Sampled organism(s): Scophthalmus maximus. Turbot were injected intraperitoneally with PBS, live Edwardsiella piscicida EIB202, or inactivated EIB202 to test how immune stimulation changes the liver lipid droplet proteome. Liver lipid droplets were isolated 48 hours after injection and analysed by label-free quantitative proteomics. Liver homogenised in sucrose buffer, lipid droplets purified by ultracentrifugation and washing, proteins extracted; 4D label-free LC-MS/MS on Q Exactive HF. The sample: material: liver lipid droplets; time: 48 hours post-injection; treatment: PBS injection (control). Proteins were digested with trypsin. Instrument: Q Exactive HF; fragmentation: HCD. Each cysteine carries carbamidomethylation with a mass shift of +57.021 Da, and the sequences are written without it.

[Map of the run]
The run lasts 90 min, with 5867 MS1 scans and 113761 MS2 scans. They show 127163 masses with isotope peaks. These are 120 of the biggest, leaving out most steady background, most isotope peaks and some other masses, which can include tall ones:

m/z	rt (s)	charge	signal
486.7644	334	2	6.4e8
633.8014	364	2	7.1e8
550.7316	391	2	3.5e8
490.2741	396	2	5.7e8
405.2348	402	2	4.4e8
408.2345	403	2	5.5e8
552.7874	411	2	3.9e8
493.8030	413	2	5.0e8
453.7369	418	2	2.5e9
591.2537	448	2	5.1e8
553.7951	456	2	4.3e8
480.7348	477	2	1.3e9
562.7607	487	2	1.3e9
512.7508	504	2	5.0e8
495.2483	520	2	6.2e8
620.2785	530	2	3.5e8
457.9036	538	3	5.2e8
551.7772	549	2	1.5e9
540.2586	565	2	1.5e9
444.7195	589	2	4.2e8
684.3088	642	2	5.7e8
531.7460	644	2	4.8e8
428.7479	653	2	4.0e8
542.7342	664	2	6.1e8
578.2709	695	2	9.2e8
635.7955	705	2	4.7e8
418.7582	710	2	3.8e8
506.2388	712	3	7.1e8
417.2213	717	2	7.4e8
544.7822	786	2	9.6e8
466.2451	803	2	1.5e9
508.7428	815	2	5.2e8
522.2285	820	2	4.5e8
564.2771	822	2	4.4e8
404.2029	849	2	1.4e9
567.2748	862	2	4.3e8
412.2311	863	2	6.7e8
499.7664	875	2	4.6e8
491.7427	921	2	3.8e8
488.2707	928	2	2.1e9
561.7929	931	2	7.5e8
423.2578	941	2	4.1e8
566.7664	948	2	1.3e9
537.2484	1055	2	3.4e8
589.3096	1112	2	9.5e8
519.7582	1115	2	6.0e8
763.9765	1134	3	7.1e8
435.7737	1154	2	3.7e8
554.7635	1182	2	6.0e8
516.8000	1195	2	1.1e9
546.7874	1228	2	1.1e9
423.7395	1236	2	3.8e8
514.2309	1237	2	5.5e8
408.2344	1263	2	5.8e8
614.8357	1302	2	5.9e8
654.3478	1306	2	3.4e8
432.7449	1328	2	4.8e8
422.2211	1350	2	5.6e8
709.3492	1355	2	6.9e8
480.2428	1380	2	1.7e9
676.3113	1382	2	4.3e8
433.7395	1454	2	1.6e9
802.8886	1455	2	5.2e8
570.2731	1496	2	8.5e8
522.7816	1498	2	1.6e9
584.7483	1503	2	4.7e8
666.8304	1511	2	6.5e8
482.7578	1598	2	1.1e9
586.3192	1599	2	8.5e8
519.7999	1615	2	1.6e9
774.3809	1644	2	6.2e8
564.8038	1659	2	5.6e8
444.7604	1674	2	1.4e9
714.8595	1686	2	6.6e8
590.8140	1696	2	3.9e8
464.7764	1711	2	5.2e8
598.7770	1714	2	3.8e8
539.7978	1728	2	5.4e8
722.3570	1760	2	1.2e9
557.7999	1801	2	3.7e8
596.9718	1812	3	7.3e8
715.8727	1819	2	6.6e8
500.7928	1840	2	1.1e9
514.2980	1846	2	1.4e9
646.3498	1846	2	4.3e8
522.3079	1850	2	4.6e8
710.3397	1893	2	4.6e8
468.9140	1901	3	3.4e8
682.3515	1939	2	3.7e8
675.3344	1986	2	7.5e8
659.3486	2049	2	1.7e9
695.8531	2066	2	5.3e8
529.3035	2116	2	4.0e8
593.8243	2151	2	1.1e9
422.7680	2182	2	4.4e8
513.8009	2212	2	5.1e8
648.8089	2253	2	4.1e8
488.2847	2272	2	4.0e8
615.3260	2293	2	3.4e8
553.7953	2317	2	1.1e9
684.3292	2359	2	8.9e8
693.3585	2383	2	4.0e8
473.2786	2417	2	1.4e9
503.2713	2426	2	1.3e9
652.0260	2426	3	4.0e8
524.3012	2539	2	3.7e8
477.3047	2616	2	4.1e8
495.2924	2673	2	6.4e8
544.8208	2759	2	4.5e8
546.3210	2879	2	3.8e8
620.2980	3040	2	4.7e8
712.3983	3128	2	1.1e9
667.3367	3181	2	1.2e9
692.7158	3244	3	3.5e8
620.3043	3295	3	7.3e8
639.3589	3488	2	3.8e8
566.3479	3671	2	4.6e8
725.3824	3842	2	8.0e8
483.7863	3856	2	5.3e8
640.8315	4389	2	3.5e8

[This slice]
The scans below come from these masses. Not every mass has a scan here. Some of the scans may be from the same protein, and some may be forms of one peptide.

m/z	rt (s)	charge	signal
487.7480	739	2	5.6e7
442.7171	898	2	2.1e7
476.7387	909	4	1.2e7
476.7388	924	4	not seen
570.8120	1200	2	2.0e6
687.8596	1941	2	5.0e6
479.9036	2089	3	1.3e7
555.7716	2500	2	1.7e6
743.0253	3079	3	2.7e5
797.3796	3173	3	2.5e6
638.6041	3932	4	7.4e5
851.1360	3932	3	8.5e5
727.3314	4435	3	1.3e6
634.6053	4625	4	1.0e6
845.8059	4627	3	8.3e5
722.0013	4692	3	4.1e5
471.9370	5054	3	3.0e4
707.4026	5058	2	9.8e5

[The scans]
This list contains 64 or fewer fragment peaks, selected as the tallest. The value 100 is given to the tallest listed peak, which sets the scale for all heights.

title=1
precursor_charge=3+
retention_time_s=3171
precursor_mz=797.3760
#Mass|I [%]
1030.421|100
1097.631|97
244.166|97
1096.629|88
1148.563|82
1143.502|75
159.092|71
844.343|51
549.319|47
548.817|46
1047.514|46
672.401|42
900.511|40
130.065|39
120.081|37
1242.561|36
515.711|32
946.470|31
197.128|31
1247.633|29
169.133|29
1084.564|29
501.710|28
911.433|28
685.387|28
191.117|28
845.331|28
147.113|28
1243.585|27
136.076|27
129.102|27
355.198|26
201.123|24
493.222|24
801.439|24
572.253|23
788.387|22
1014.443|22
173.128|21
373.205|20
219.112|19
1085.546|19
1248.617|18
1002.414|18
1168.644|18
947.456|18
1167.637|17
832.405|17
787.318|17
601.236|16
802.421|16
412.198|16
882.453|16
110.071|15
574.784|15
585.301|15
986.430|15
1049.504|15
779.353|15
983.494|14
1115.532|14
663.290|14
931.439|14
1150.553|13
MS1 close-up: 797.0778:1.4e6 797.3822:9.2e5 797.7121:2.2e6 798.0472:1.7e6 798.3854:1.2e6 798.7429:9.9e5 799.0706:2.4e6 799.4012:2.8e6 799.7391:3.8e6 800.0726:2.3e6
Proposed peptides:
1. YAHGGDWGWLVTTNM(ox)AQLEPK, 0.99
What each peak is: Imm-H 110.07; y1-H2O 129.10; Imm-Y 136.08; y1 147.11; Imm-W 159.09; int. VT-CO 173.13; int. VT 201.12; y2 244.17; y3-H2O 355.20; y3 373.21; b9²⁺ 515.71; b10²⁺ 572.25; y10²⁺ 574.78; b6 601.24; y6 685.39; b7 787.32; y14²⁺ 802.42; b8 844.34; y8 946.47; b9 1030.42; y9 1047.51; y10-CH4SO 1084.56; b10 1143.50; y10 1148.56; b11 1242.56; y11 1247.63

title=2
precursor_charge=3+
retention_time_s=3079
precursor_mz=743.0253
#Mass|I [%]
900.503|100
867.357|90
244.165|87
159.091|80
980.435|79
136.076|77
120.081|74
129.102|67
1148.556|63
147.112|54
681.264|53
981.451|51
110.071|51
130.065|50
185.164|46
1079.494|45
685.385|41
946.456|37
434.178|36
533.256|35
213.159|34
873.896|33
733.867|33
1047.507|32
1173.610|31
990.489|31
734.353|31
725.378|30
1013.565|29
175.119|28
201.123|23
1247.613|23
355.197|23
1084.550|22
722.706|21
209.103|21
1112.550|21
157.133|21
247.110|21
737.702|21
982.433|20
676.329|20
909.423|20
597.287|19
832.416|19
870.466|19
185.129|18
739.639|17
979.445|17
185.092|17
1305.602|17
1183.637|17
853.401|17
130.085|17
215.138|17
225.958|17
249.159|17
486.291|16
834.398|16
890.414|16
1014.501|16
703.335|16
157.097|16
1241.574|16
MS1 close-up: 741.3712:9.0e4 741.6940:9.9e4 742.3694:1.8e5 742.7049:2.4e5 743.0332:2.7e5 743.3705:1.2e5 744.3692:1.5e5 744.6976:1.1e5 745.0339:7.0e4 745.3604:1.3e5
Against scan 1, the neutral mass is about 163.05 Da lighter. The peaks in common include scan 1's y1, y2, y6, y8, y9, y10 and y11. Moved by the same mass, divided by the ion's charge: that scan's b9 to 867.36 (b8 here), b9²⁺ to 434.18 (b8²⁺ here), b10 to 980.44 (b9 here), b11 to 1079.49 (b10 here).
Proposed peptides:
1. AHGGDWGWLVTTNM(ox)AQLEPK, 0.99
What each peak is: Imm-H 110.07; y1-H2O 129.10; y1-NH3 130.09; y1 147.11; Imm-W 159.09; int. LV-CO 185.16; int. VT 201.12; b2 209.10; int. LV 213.16; y2 244.17; y3-H2O 355.20; b8²⁺ 434.18; y4 486.29; b7 681.26; y6 685.39; y7 832.42; b8 867.36; y8 946.46; b9 980.44; y9 1047.51; b10 1079.49; y10 1148.56; y11 1247.61

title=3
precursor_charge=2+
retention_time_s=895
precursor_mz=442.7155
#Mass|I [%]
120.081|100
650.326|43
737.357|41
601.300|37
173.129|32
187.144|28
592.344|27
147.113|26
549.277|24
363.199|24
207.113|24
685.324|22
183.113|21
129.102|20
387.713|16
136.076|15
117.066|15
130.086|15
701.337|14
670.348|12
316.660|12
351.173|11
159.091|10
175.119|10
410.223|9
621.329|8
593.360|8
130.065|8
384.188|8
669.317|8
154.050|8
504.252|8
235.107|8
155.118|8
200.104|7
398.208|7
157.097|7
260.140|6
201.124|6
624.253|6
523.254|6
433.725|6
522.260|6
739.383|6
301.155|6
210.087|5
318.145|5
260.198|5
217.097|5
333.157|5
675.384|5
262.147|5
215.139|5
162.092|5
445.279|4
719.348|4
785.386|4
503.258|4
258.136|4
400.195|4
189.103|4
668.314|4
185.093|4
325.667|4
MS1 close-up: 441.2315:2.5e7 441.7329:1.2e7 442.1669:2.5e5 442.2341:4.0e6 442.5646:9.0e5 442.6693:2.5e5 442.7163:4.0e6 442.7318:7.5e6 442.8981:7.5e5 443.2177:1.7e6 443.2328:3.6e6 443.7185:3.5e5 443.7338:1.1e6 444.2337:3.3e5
Proposed peptides:
1. FSTWTSR, 0.98
What each peak is: Imm-F 120.08; Imm-W 159.09; y1 175.12; a2 207.11; b2-H2O 217.10; b2 235.11; y2 262.15; y5-H2O²⁺ 316.66; b3-H2O 318.15; y5²⁺ 325.67; y3 363.20; y4 549.28; y5 650.33; y6-H2O 719.35; y6 737.36

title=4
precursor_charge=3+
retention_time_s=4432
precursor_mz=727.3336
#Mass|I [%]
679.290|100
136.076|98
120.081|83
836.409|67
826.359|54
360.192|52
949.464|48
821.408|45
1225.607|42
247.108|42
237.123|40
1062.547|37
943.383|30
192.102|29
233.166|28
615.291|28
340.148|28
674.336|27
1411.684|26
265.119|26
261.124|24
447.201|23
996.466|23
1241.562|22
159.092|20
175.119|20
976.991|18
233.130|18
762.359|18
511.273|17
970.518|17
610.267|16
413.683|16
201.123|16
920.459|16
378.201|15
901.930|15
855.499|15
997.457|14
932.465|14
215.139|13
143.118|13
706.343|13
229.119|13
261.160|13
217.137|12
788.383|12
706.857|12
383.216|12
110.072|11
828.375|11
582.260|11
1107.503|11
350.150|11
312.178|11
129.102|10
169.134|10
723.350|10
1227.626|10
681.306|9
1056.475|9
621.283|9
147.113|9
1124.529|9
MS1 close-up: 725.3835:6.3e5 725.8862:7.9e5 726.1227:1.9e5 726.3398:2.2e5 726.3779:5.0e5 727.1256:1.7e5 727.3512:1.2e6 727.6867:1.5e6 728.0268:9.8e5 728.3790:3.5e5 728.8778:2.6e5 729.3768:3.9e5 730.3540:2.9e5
Proposed peptides:
1. LFGFTDM(ox)DIQGIFPCM(ox)QK, 0.99
What each peak is: Imm-F 120.08; y1-H2O 129.10; y1 147.11; a2 233.17; b2 261.16; y5²⁺ 340.15; y6²⁺ 413.68; y5-CH4SO 615.29; y5 679.29; y6-CH4SO 762.36; y6 826.36; y8-CH4SO 932.47; b8 943.38; y8 996.47; b9 1056.48; y9-NH3 1107.50; y9 1124.53; b11 1241.56
Looks chimeric with: YTLMPYWYLQFYQAHR, 3+, precursor 727.35. Ions: y1 175.12; b2 265.12; y2 312.18; b3 378.20; y3 383.22; y4 511.27; y5 674.34; y6 821.41; y7 949.46; y8 1062.55; y9 1225.61

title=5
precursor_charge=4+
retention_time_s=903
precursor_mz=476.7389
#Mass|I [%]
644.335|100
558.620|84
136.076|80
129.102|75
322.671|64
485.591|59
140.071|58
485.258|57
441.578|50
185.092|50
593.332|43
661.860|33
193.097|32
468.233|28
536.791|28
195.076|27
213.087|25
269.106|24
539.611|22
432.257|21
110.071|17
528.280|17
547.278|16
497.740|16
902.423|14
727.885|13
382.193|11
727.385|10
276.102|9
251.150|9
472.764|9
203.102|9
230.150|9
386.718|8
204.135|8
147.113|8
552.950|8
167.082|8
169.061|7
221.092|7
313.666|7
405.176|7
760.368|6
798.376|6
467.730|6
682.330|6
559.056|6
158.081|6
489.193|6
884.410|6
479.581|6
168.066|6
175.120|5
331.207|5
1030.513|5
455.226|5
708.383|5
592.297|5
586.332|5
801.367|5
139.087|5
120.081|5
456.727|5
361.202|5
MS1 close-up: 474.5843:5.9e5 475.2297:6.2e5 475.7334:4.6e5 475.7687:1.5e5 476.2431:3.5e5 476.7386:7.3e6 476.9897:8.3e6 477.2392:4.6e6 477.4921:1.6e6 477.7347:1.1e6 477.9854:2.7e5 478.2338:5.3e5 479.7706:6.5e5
Proposed peptides:
1. ETGYMHIQATKPDTVGR, 0.99
What each peak is: Imm-H 110.07; Imm-Y 136.08; y1 175.12; int. GY-CO 193.10; a2 203.10; b2-H2O 213.09; int. GY 221.09; int. TK 230.15; int. HI 251.15; int. MH 269.11; y6-H2O²⁺ 313.67; y6²⁺ 322.67; y3 331.21; int. MHI 382.19; y7²⁺ 386.72; y4 432.26; y12³⁺ 441.58; y9²⁺ 472.76; y13³⁺ 485.26; y13³⁺ M+1 485.59; int. GYMH 489.19; y10-NH3²⁺ 528.28; y10²⁺ 536.79; y14³⁺ 539.61; y5 547.28; y15³⁺ 558.62; y16³⁺ 592.30; y11²⁺ 593.33; y6 644.34; y12²⁺ 661.86; y13²⁺ 727.39; y13²⁺ M+1 727.89

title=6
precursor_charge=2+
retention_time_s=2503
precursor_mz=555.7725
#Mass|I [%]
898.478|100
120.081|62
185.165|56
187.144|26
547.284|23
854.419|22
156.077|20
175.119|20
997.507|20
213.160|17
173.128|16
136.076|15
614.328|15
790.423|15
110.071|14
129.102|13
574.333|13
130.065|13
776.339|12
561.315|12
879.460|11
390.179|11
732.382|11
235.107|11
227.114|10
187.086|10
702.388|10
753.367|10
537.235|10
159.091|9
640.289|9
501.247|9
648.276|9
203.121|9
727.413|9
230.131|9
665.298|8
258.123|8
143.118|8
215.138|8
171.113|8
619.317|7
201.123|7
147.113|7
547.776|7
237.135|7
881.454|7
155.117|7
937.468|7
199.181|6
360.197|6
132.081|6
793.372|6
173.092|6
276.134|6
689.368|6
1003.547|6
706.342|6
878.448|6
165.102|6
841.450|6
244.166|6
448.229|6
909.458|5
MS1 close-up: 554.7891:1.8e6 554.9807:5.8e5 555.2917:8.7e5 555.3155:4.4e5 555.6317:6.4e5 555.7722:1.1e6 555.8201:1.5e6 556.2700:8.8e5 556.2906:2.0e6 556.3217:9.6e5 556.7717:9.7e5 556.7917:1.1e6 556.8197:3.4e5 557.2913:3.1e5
Proposed peptides:
1. LGFQQFYAH, 0.99
What each peak is: Imm-H 110.07; Imm-F 120.08; Imm-Y 136.08; a2 143.12; y1 156.08; b2 171.11; y2 227.11; y3 390.18; y4 537.24; y5-NH3 648.28; y5 665.30; y6-NH3 776.34; y6 793.37; b8-H2O 937.47

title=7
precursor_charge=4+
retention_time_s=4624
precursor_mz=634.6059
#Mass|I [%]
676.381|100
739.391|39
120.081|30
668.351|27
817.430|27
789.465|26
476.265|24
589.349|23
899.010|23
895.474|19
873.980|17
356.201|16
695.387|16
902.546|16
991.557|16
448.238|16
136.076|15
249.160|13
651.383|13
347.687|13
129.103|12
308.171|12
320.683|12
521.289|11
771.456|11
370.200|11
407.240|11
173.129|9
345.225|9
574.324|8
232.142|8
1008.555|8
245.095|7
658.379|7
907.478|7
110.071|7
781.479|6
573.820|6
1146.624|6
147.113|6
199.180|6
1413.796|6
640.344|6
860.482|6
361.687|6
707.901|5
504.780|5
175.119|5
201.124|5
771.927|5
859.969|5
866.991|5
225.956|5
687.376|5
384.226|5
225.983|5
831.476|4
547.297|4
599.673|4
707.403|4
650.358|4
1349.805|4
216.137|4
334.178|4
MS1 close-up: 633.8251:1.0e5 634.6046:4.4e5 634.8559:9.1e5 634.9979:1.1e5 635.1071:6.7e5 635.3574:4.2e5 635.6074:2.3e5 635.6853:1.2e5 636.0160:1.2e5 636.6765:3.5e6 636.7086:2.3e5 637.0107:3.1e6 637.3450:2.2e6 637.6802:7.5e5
Proposed peptides:
1. GLHVNFAPASKPGLPM(ox)ILSIMLGR, 0.99
What each peak is: Imm-H 110.07; Imm-F 120.08; int. LS-CO 173.13; y1 175.12; int. LS 201.12; int. SK 216.14; y2 232.14; int. PM(ox) 245.10; b3 308.17; y3 345.23; b7-NH3²⁺ 361.69; b7²⁺ 370.20; int. PASK 384.23; b4 407.24; y4 476.27; b5 521.29; y10²⁺ 573.82; y10²⁺ M+1 574.32; y5 589.35; y17³⁺ 599.67; y12-NH3²⁺ 650.36; y6-H2O 658.38; b6 668.35; y6 676.38; b20³⁺ 687.38; b14²⁺ 695.39; y13²⁺ 707.40; y13²⁺ M+1 707.90; b7 739.39; y14²⁺ 771.46; y7 789.47; b16²⁺ 817.43; b17²⁺ 873.98; y17²⁺ 899.01; y8 902.55; b9 907.48; y10 1146.62; y13-CH4SO 1349.81; y13 1413.80

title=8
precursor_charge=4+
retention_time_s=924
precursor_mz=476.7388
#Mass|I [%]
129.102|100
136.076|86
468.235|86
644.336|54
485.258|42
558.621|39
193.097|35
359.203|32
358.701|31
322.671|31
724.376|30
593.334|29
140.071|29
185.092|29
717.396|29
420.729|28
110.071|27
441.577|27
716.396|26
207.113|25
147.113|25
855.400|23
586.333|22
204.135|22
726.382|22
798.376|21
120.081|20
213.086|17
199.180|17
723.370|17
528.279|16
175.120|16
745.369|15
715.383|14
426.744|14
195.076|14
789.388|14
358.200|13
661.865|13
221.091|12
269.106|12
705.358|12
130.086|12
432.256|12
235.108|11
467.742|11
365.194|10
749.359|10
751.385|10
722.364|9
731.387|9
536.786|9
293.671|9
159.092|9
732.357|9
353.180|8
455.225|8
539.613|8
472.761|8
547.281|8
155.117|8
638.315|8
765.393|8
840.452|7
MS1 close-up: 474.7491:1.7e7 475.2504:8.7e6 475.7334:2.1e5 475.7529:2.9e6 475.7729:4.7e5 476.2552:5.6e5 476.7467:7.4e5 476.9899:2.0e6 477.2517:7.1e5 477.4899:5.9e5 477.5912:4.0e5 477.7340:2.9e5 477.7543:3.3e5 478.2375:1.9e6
The same precursor as scan 5 and at about the same time. Shared peaks include that scan's y9²⁺, y10²⁺, y11²⁺, y12²⁺, y12³⁺, y13³⁺, y14³⁺ and y15³⁺.
Proposed peptides:
1. ETGYMHIQATKPDTVGR, 0.99
What each peak is: Imm-H 110.07; Imm-Y 136.08; y1 175.12; b2-H2O 213.09; y6²⁺ 322.67; y10³⁺ 358.20; y4 432.26; y12³⁺ 441.58; y9²⁺ 472.76; y13³⁺ 485.26; y10-NH3²⁺ 528.28; y10²⁺ 536.79; y14³⁺ 539.61; y5 547.28; y15³⁺ 558.62; y11²⁺ 593.33; y6 644.34; y12²⁺ 661.87

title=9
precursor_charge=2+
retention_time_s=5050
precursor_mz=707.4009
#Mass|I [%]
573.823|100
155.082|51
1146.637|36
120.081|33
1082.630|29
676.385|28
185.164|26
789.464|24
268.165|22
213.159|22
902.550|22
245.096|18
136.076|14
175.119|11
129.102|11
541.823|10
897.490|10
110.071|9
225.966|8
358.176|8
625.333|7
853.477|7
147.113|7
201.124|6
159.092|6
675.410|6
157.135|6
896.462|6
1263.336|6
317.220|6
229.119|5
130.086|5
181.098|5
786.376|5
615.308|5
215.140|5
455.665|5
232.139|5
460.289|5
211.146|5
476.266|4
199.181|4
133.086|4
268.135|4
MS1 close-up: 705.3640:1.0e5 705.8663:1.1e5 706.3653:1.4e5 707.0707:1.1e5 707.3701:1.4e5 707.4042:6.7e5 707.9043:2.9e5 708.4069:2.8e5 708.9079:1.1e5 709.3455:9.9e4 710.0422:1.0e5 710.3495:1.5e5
Relative to scan 7, this peptide measures about 1121.61 Da lighter. The peaks in common include that scan's y1, y2, y4, y6, y7, y8, y10 and y10²⁺.
Proposed peptides:
1. PGLPM(ox)ILSIMLGR, 0.95
What each peak is: b2 155.08; y1 175.12; int. LS 201.12; int. LP 211.15; y2 232.14; int. PM(ox) 245.10; b3 268.17; y4 476.27; y10-CH4SO²⁺ 541.82; y10²⁺ 573.82; b6 625.33; y6 676.39; y7 789.46; y8 902.55; y10 1146.64

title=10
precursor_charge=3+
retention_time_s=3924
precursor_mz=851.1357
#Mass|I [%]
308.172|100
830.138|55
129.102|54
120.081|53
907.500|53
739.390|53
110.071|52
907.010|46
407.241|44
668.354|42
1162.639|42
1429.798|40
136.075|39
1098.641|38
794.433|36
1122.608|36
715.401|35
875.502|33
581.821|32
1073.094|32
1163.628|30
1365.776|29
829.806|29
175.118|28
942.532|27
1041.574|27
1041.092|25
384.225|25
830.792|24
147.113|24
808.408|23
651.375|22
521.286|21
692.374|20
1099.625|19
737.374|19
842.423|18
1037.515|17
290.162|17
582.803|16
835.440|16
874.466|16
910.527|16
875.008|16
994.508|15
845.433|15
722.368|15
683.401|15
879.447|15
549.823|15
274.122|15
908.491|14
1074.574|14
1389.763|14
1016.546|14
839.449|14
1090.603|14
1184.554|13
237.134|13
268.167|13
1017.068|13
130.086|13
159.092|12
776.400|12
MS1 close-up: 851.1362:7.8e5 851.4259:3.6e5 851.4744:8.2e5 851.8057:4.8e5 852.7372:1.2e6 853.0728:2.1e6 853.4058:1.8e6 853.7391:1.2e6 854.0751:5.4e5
Compared with scan 7, this peptide measures about 15.99 Da heavier. Shared peaks include scan 7's b3, b4, b5, b6, b7 and y1. Shifted by that mass, divided by the ion's charge: scan 7's y6 to 692.37, y10 to 1162.64, y10²⁺ to 581.82, y13 to 1429.80, y13²⁺ to 715.40.
Proposed peptides:
1. GLHVNFAPASKPGLPM(ox)ILSIM(ox)LGR, 0.90
What each peak is: Imm-H 110.07; Imm-F 120.08; y1 175.12; int. HV 237.13; int. PGL 268.17; b3-H2O 290.16; b3 308.17; int. PASK 384.23; b4 407.24; b5 521.29; y10-CH4SO²⁺ 549.82; y10²⁺ 581.82; b6 668.35; y13-CH4SO²⁺ 683.40; y6 692.37; y13²⁺ 715.40; b7-NH3 722.37; b7 739.39; y22³⁺ 794.43; prec-CH4SO³⁺ 829.81; prec-CH4SO³⁺ M+1 830.14; y17-CH4SO²⁺ 875.01; y17²⁺ 907.01; y18-CH4SO²⁺ 910.53; y18²⁺ 942.53; b10 994.51; y20-CH4SO²⁺ 1041.09; y20²⁺ 1073.09; y10-CH4SO 1098.64; b11 1122.61; y10 1162.64; b14 1389.76; y13 1429.80

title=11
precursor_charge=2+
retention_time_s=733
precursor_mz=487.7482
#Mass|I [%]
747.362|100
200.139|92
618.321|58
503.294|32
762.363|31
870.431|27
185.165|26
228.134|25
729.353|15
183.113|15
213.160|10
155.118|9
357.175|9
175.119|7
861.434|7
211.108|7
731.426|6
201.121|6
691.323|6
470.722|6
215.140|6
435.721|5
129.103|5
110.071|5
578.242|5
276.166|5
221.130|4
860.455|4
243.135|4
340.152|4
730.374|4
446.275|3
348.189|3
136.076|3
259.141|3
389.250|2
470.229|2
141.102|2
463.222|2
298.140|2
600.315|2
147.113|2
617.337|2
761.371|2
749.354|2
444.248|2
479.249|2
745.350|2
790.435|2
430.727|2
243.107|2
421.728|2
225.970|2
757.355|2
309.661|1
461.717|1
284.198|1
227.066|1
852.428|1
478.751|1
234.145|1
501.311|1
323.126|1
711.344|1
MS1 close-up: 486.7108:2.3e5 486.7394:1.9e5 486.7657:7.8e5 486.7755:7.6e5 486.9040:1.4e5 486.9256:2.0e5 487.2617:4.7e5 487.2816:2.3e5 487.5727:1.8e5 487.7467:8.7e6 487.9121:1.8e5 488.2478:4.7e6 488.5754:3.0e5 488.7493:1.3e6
Proposed peptides:
1. NLEDGGLTR, 0.99
What each peak is: y1 175.12; a2 200.14; b2-NH3 211.11; int. LT 215.14; b2 228.13; int. LE 243.14; y2-NH3 259.14; y2 276.17; y6²⁺ 309.66; b3-NH3 340.15; b3 357.18; y3 389.25; y8²⁺ 430.73; y4 446.28; y5 503.29; y6-H2O 600.32; y6 618.32; y7-H2O 729.35; y7 747.36; y8 860.46

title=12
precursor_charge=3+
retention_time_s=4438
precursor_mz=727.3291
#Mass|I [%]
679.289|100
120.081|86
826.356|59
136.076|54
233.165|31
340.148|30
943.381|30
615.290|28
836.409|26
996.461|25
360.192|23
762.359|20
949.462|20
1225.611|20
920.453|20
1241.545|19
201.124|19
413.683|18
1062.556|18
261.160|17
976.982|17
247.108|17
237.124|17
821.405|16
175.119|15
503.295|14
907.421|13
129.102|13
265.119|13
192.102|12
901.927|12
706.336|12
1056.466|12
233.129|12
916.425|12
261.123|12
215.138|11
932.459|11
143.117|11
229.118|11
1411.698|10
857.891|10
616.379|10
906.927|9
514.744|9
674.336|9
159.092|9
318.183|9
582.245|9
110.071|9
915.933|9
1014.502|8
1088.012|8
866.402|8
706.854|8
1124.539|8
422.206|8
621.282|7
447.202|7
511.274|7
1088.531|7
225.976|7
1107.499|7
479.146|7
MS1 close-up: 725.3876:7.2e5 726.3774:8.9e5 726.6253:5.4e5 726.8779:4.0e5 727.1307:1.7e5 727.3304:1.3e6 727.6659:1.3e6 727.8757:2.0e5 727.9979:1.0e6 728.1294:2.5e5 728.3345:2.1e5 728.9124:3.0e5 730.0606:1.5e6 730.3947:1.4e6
The same precursor as scan 4 and at about the same time. The peaks in common include scan 4's b8, b9, b11, y5, y5²⁺, y6, y6²⁺ and y8.
Proposed peptides:
1. LFGFTDM(ox)DIQGIFPCM(ox)QK, 0.90
What each peak is: Imm-F 120.08; y1-H2O 129.10; int. DI-CO 201.12; int. DI 229.12; a2 233.17; b2 261.16; b3 318.18; y5²⁺ 340.15; y6²⁺ 413.68; y3 422.21; int. TDM(ox)D 479.15; y4 582.25; y5-CH4SO 615.29; y5 679.29; y6-CH4SO 762.36; y6 826.36; y8-CH4SO 932.46; b8 943.38; y8 996.46; b9 1056.47; y9-NH3 1107.50; b11 1241.55
Looks chimeric with: YTLMPYWYLQFYQAHR, 3+, precursor 727.35. Ions: y1 175.12; b2 265.12; y4 511.27; y5 674.34; y6 821.41; y7 949.46; y9 1225.61; y10 1411.70

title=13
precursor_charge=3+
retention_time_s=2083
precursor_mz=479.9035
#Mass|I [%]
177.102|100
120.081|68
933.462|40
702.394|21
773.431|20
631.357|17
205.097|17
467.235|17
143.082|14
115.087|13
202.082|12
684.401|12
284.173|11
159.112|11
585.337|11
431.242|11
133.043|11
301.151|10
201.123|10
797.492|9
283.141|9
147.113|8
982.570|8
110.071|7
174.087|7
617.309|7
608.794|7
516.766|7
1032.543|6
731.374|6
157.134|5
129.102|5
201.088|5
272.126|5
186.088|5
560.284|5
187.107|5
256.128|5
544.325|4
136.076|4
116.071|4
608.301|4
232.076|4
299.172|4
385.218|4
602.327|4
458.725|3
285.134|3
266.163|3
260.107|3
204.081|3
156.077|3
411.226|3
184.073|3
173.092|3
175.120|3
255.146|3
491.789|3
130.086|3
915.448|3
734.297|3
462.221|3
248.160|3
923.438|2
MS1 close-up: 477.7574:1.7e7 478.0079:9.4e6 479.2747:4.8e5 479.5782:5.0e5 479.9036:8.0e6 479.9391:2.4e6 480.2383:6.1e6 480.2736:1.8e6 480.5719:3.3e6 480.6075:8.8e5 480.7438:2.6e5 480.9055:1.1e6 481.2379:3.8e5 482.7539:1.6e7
Proposed peptides:
1. GFNSVCAASIFHK, 0.99
What each peak is: Imm-H 110.07; Imm-F 120.08; y1-H2O 129.10; y1-NH3 130.09; Imm-C(cam) 133.04; y1 147.11; int. SV-CO 159.11; int. NS-CO 174.09; a2 177.10; int. NS-H2O 184.07; int. SV 187.11; int. SI 201.12; int. NS 202.08; int. CA-CO 204.08; b2 205.10; int. CA 232.08; int. VC 260.11; y2-H2O 266.16; int. NSV-H2O 283.14; y2 284.17; int. FH 285.13; int. NSV 301.15; y3 431.24; y8-NH3²⁺ 458.73; y8²⁺ 467.24; y9²⁺ 516.77; y4 544.33; y10²⁺ 560.28; y11-H2O²⁺ 608.30; y11-NH3²⁺ 608.79; y11²⁺ 617.31; y5 631.36; y6 702.39; y7 773.43; y8-H2O 915.45; y8 933.46
Looks chimeric with: AAEALGQLVSIHTK, 3+, precursor 479.94. Ions: b2 143.08; y2 248.16; b3 272.13; y3 385.22; y5 585.34; y6 684.40; y7 797.49; y9 982.57

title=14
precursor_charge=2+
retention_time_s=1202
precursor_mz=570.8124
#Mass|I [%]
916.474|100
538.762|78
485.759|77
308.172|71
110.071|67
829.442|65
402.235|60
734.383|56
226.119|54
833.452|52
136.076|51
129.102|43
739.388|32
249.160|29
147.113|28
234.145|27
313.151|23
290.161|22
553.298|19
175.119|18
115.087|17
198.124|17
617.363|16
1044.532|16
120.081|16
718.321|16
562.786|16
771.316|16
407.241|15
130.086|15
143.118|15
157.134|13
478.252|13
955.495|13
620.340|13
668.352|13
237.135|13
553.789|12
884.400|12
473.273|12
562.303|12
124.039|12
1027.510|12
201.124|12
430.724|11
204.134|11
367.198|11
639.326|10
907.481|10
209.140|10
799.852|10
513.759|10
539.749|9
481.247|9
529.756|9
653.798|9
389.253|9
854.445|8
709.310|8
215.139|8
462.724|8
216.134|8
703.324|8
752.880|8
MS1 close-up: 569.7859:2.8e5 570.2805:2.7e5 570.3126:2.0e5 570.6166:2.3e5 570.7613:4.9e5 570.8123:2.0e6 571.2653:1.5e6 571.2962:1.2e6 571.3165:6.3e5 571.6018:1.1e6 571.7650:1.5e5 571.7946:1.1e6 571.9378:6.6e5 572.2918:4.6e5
Against scan 7, this peptide measures about 1394.78 Da lighter. Recurring here: scan 7's b3, b4, b6, b7 and b9.
Proposed peptides:
1. GLHVNFAPASK, 0.99
What each peak is: Imm-H 110.07; Imm-F 120.08; y1-H2O 129.10; y1-NH3 130.09; a2 143.12; y1 147.11; int. HV-CO 209.14; y2-H2O 216.13; y2 234.15; int. HV 237.14; b3-H2O 290.16; b3 308.17; y4 402.24; b4 407.24; y5 473.27; y9²⁺ 485.76; prec-NH3²⁺ 562.30; y6 620.34; b6 668.35; y7 734.38; b7 739.39; y8 833.45; b9 907.48

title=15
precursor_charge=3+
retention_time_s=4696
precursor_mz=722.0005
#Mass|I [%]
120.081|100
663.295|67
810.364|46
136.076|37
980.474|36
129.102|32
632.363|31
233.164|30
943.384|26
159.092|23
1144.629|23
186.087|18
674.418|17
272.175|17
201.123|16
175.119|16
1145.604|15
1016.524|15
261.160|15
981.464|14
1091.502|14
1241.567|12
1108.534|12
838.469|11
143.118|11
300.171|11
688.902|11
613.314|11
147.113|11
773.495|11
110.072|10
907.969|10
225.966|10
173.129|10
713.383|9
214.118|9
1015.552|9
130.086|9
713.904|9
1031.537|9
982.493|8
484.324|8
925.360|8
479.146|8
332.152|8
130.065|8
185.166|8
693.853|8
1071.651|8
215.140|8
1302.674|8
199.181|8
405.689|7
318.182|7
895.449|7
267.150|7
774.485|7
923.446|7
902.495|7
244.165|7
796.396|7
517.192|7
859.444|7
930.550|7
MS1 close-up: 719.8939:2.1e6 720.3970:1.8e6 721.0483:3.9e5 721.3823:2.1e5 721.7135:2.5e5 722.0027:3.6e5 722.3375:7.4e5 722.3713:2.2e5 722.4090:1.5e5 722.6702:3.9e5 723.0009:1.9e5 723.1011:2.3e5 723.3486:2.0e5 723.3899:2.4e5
Relative to scan 12, this peptide measures about 15.99 Da lighter. Recurring here: scan 12's b2, b3, b8 and b11. Moved by the same mass, divided by the ion's charge: scan 12's y5 to 663.30, y5²⁺ to 332.15, y6 to 810.36, y6²⁺ to 405.69, y8 to 980.47.
Proposed peptides:
1. LFGFTDM(ox)DIQGIFPCMQK, 0.99
What each peak is: Imm-F 120.08; y1-H2O 129.10; y1-NH3 130.09; y1 147.11; int. QG 186.09; a2 233.16; b2 261.16; b3-H2O 300.17; b3 318.18; y5²⁺ 332.15; y6²⁺ 405.69; int. TDM(ox)D 479.15; int. PCMQ 517.19; y5 663.30; y6 810.36; y7 923.45; b8 943.38; y8 980.47; y9-NH3 1091.50; y9 1108.53; b11 1241.57

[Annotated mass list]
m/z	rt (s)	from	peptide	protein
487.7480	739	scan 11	NLEDGGLTR	ephx1
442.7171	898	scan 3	FSTWTSR	ephx1
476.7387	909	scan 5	ETGYMHIQATKPDTVGR	ephx1
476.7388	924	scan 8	ETGYMHIQATKPDTVGR	ephx1
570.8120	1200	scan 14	GLHVNFAPASK	ephx1
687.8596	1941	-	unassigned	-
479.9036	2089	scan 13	GFNSVCAASIFHK	ephx1
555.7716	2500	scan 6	LGFQQFYAH	ephx1
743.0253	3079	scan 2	AHGGDWGWLVTTNM(ox)AQLEPK	ephx1
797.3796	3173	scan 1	YAHGGDWGWLVTTNM(ox)AQLEPK	ephx1
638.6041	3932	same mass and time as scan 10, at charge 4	GLHVNFAPASKPGLPM(ox)ILSIM(ox)LGR	ephx1
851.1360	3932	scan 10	GLHVNFAPASKPGLPM(ox)ILSIM(ox)LGR	ephx1
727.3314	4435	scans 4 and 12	LFGFTDM(ox)DIQGIFPCM(ox)QK	ephx1
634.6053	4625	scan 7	GLHVNFAPASKPGLPM(ox)ILSIMLGR	ephx1
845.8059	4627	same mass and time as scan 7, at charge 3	GLHVNFAPASKPGLPM(ox)ILSIMLGR	ephx1
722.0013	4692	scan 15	LFGFTDM(ox)DIQGIFPCMQK	ephx1
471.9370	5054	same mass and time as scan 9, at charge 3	PGLPM(ox)ILSIMLGR	ephx1
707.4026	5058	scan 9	PGLPM(ox)ILSIMLGR	ephx1

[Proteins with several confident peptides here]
- Scans 1, 2, 3, 4, 5, 6, 7, 8, 9, 10, 11, 12, 13, 14 and 15: 11 peptides of microsomal epoxide hydrolase (ephx1, A0A8D2ZH89). These scans cover residues 225-237, 242-268, 272-295, 300-317, 325-341, 358-364 and 368-376 of its 486 residues.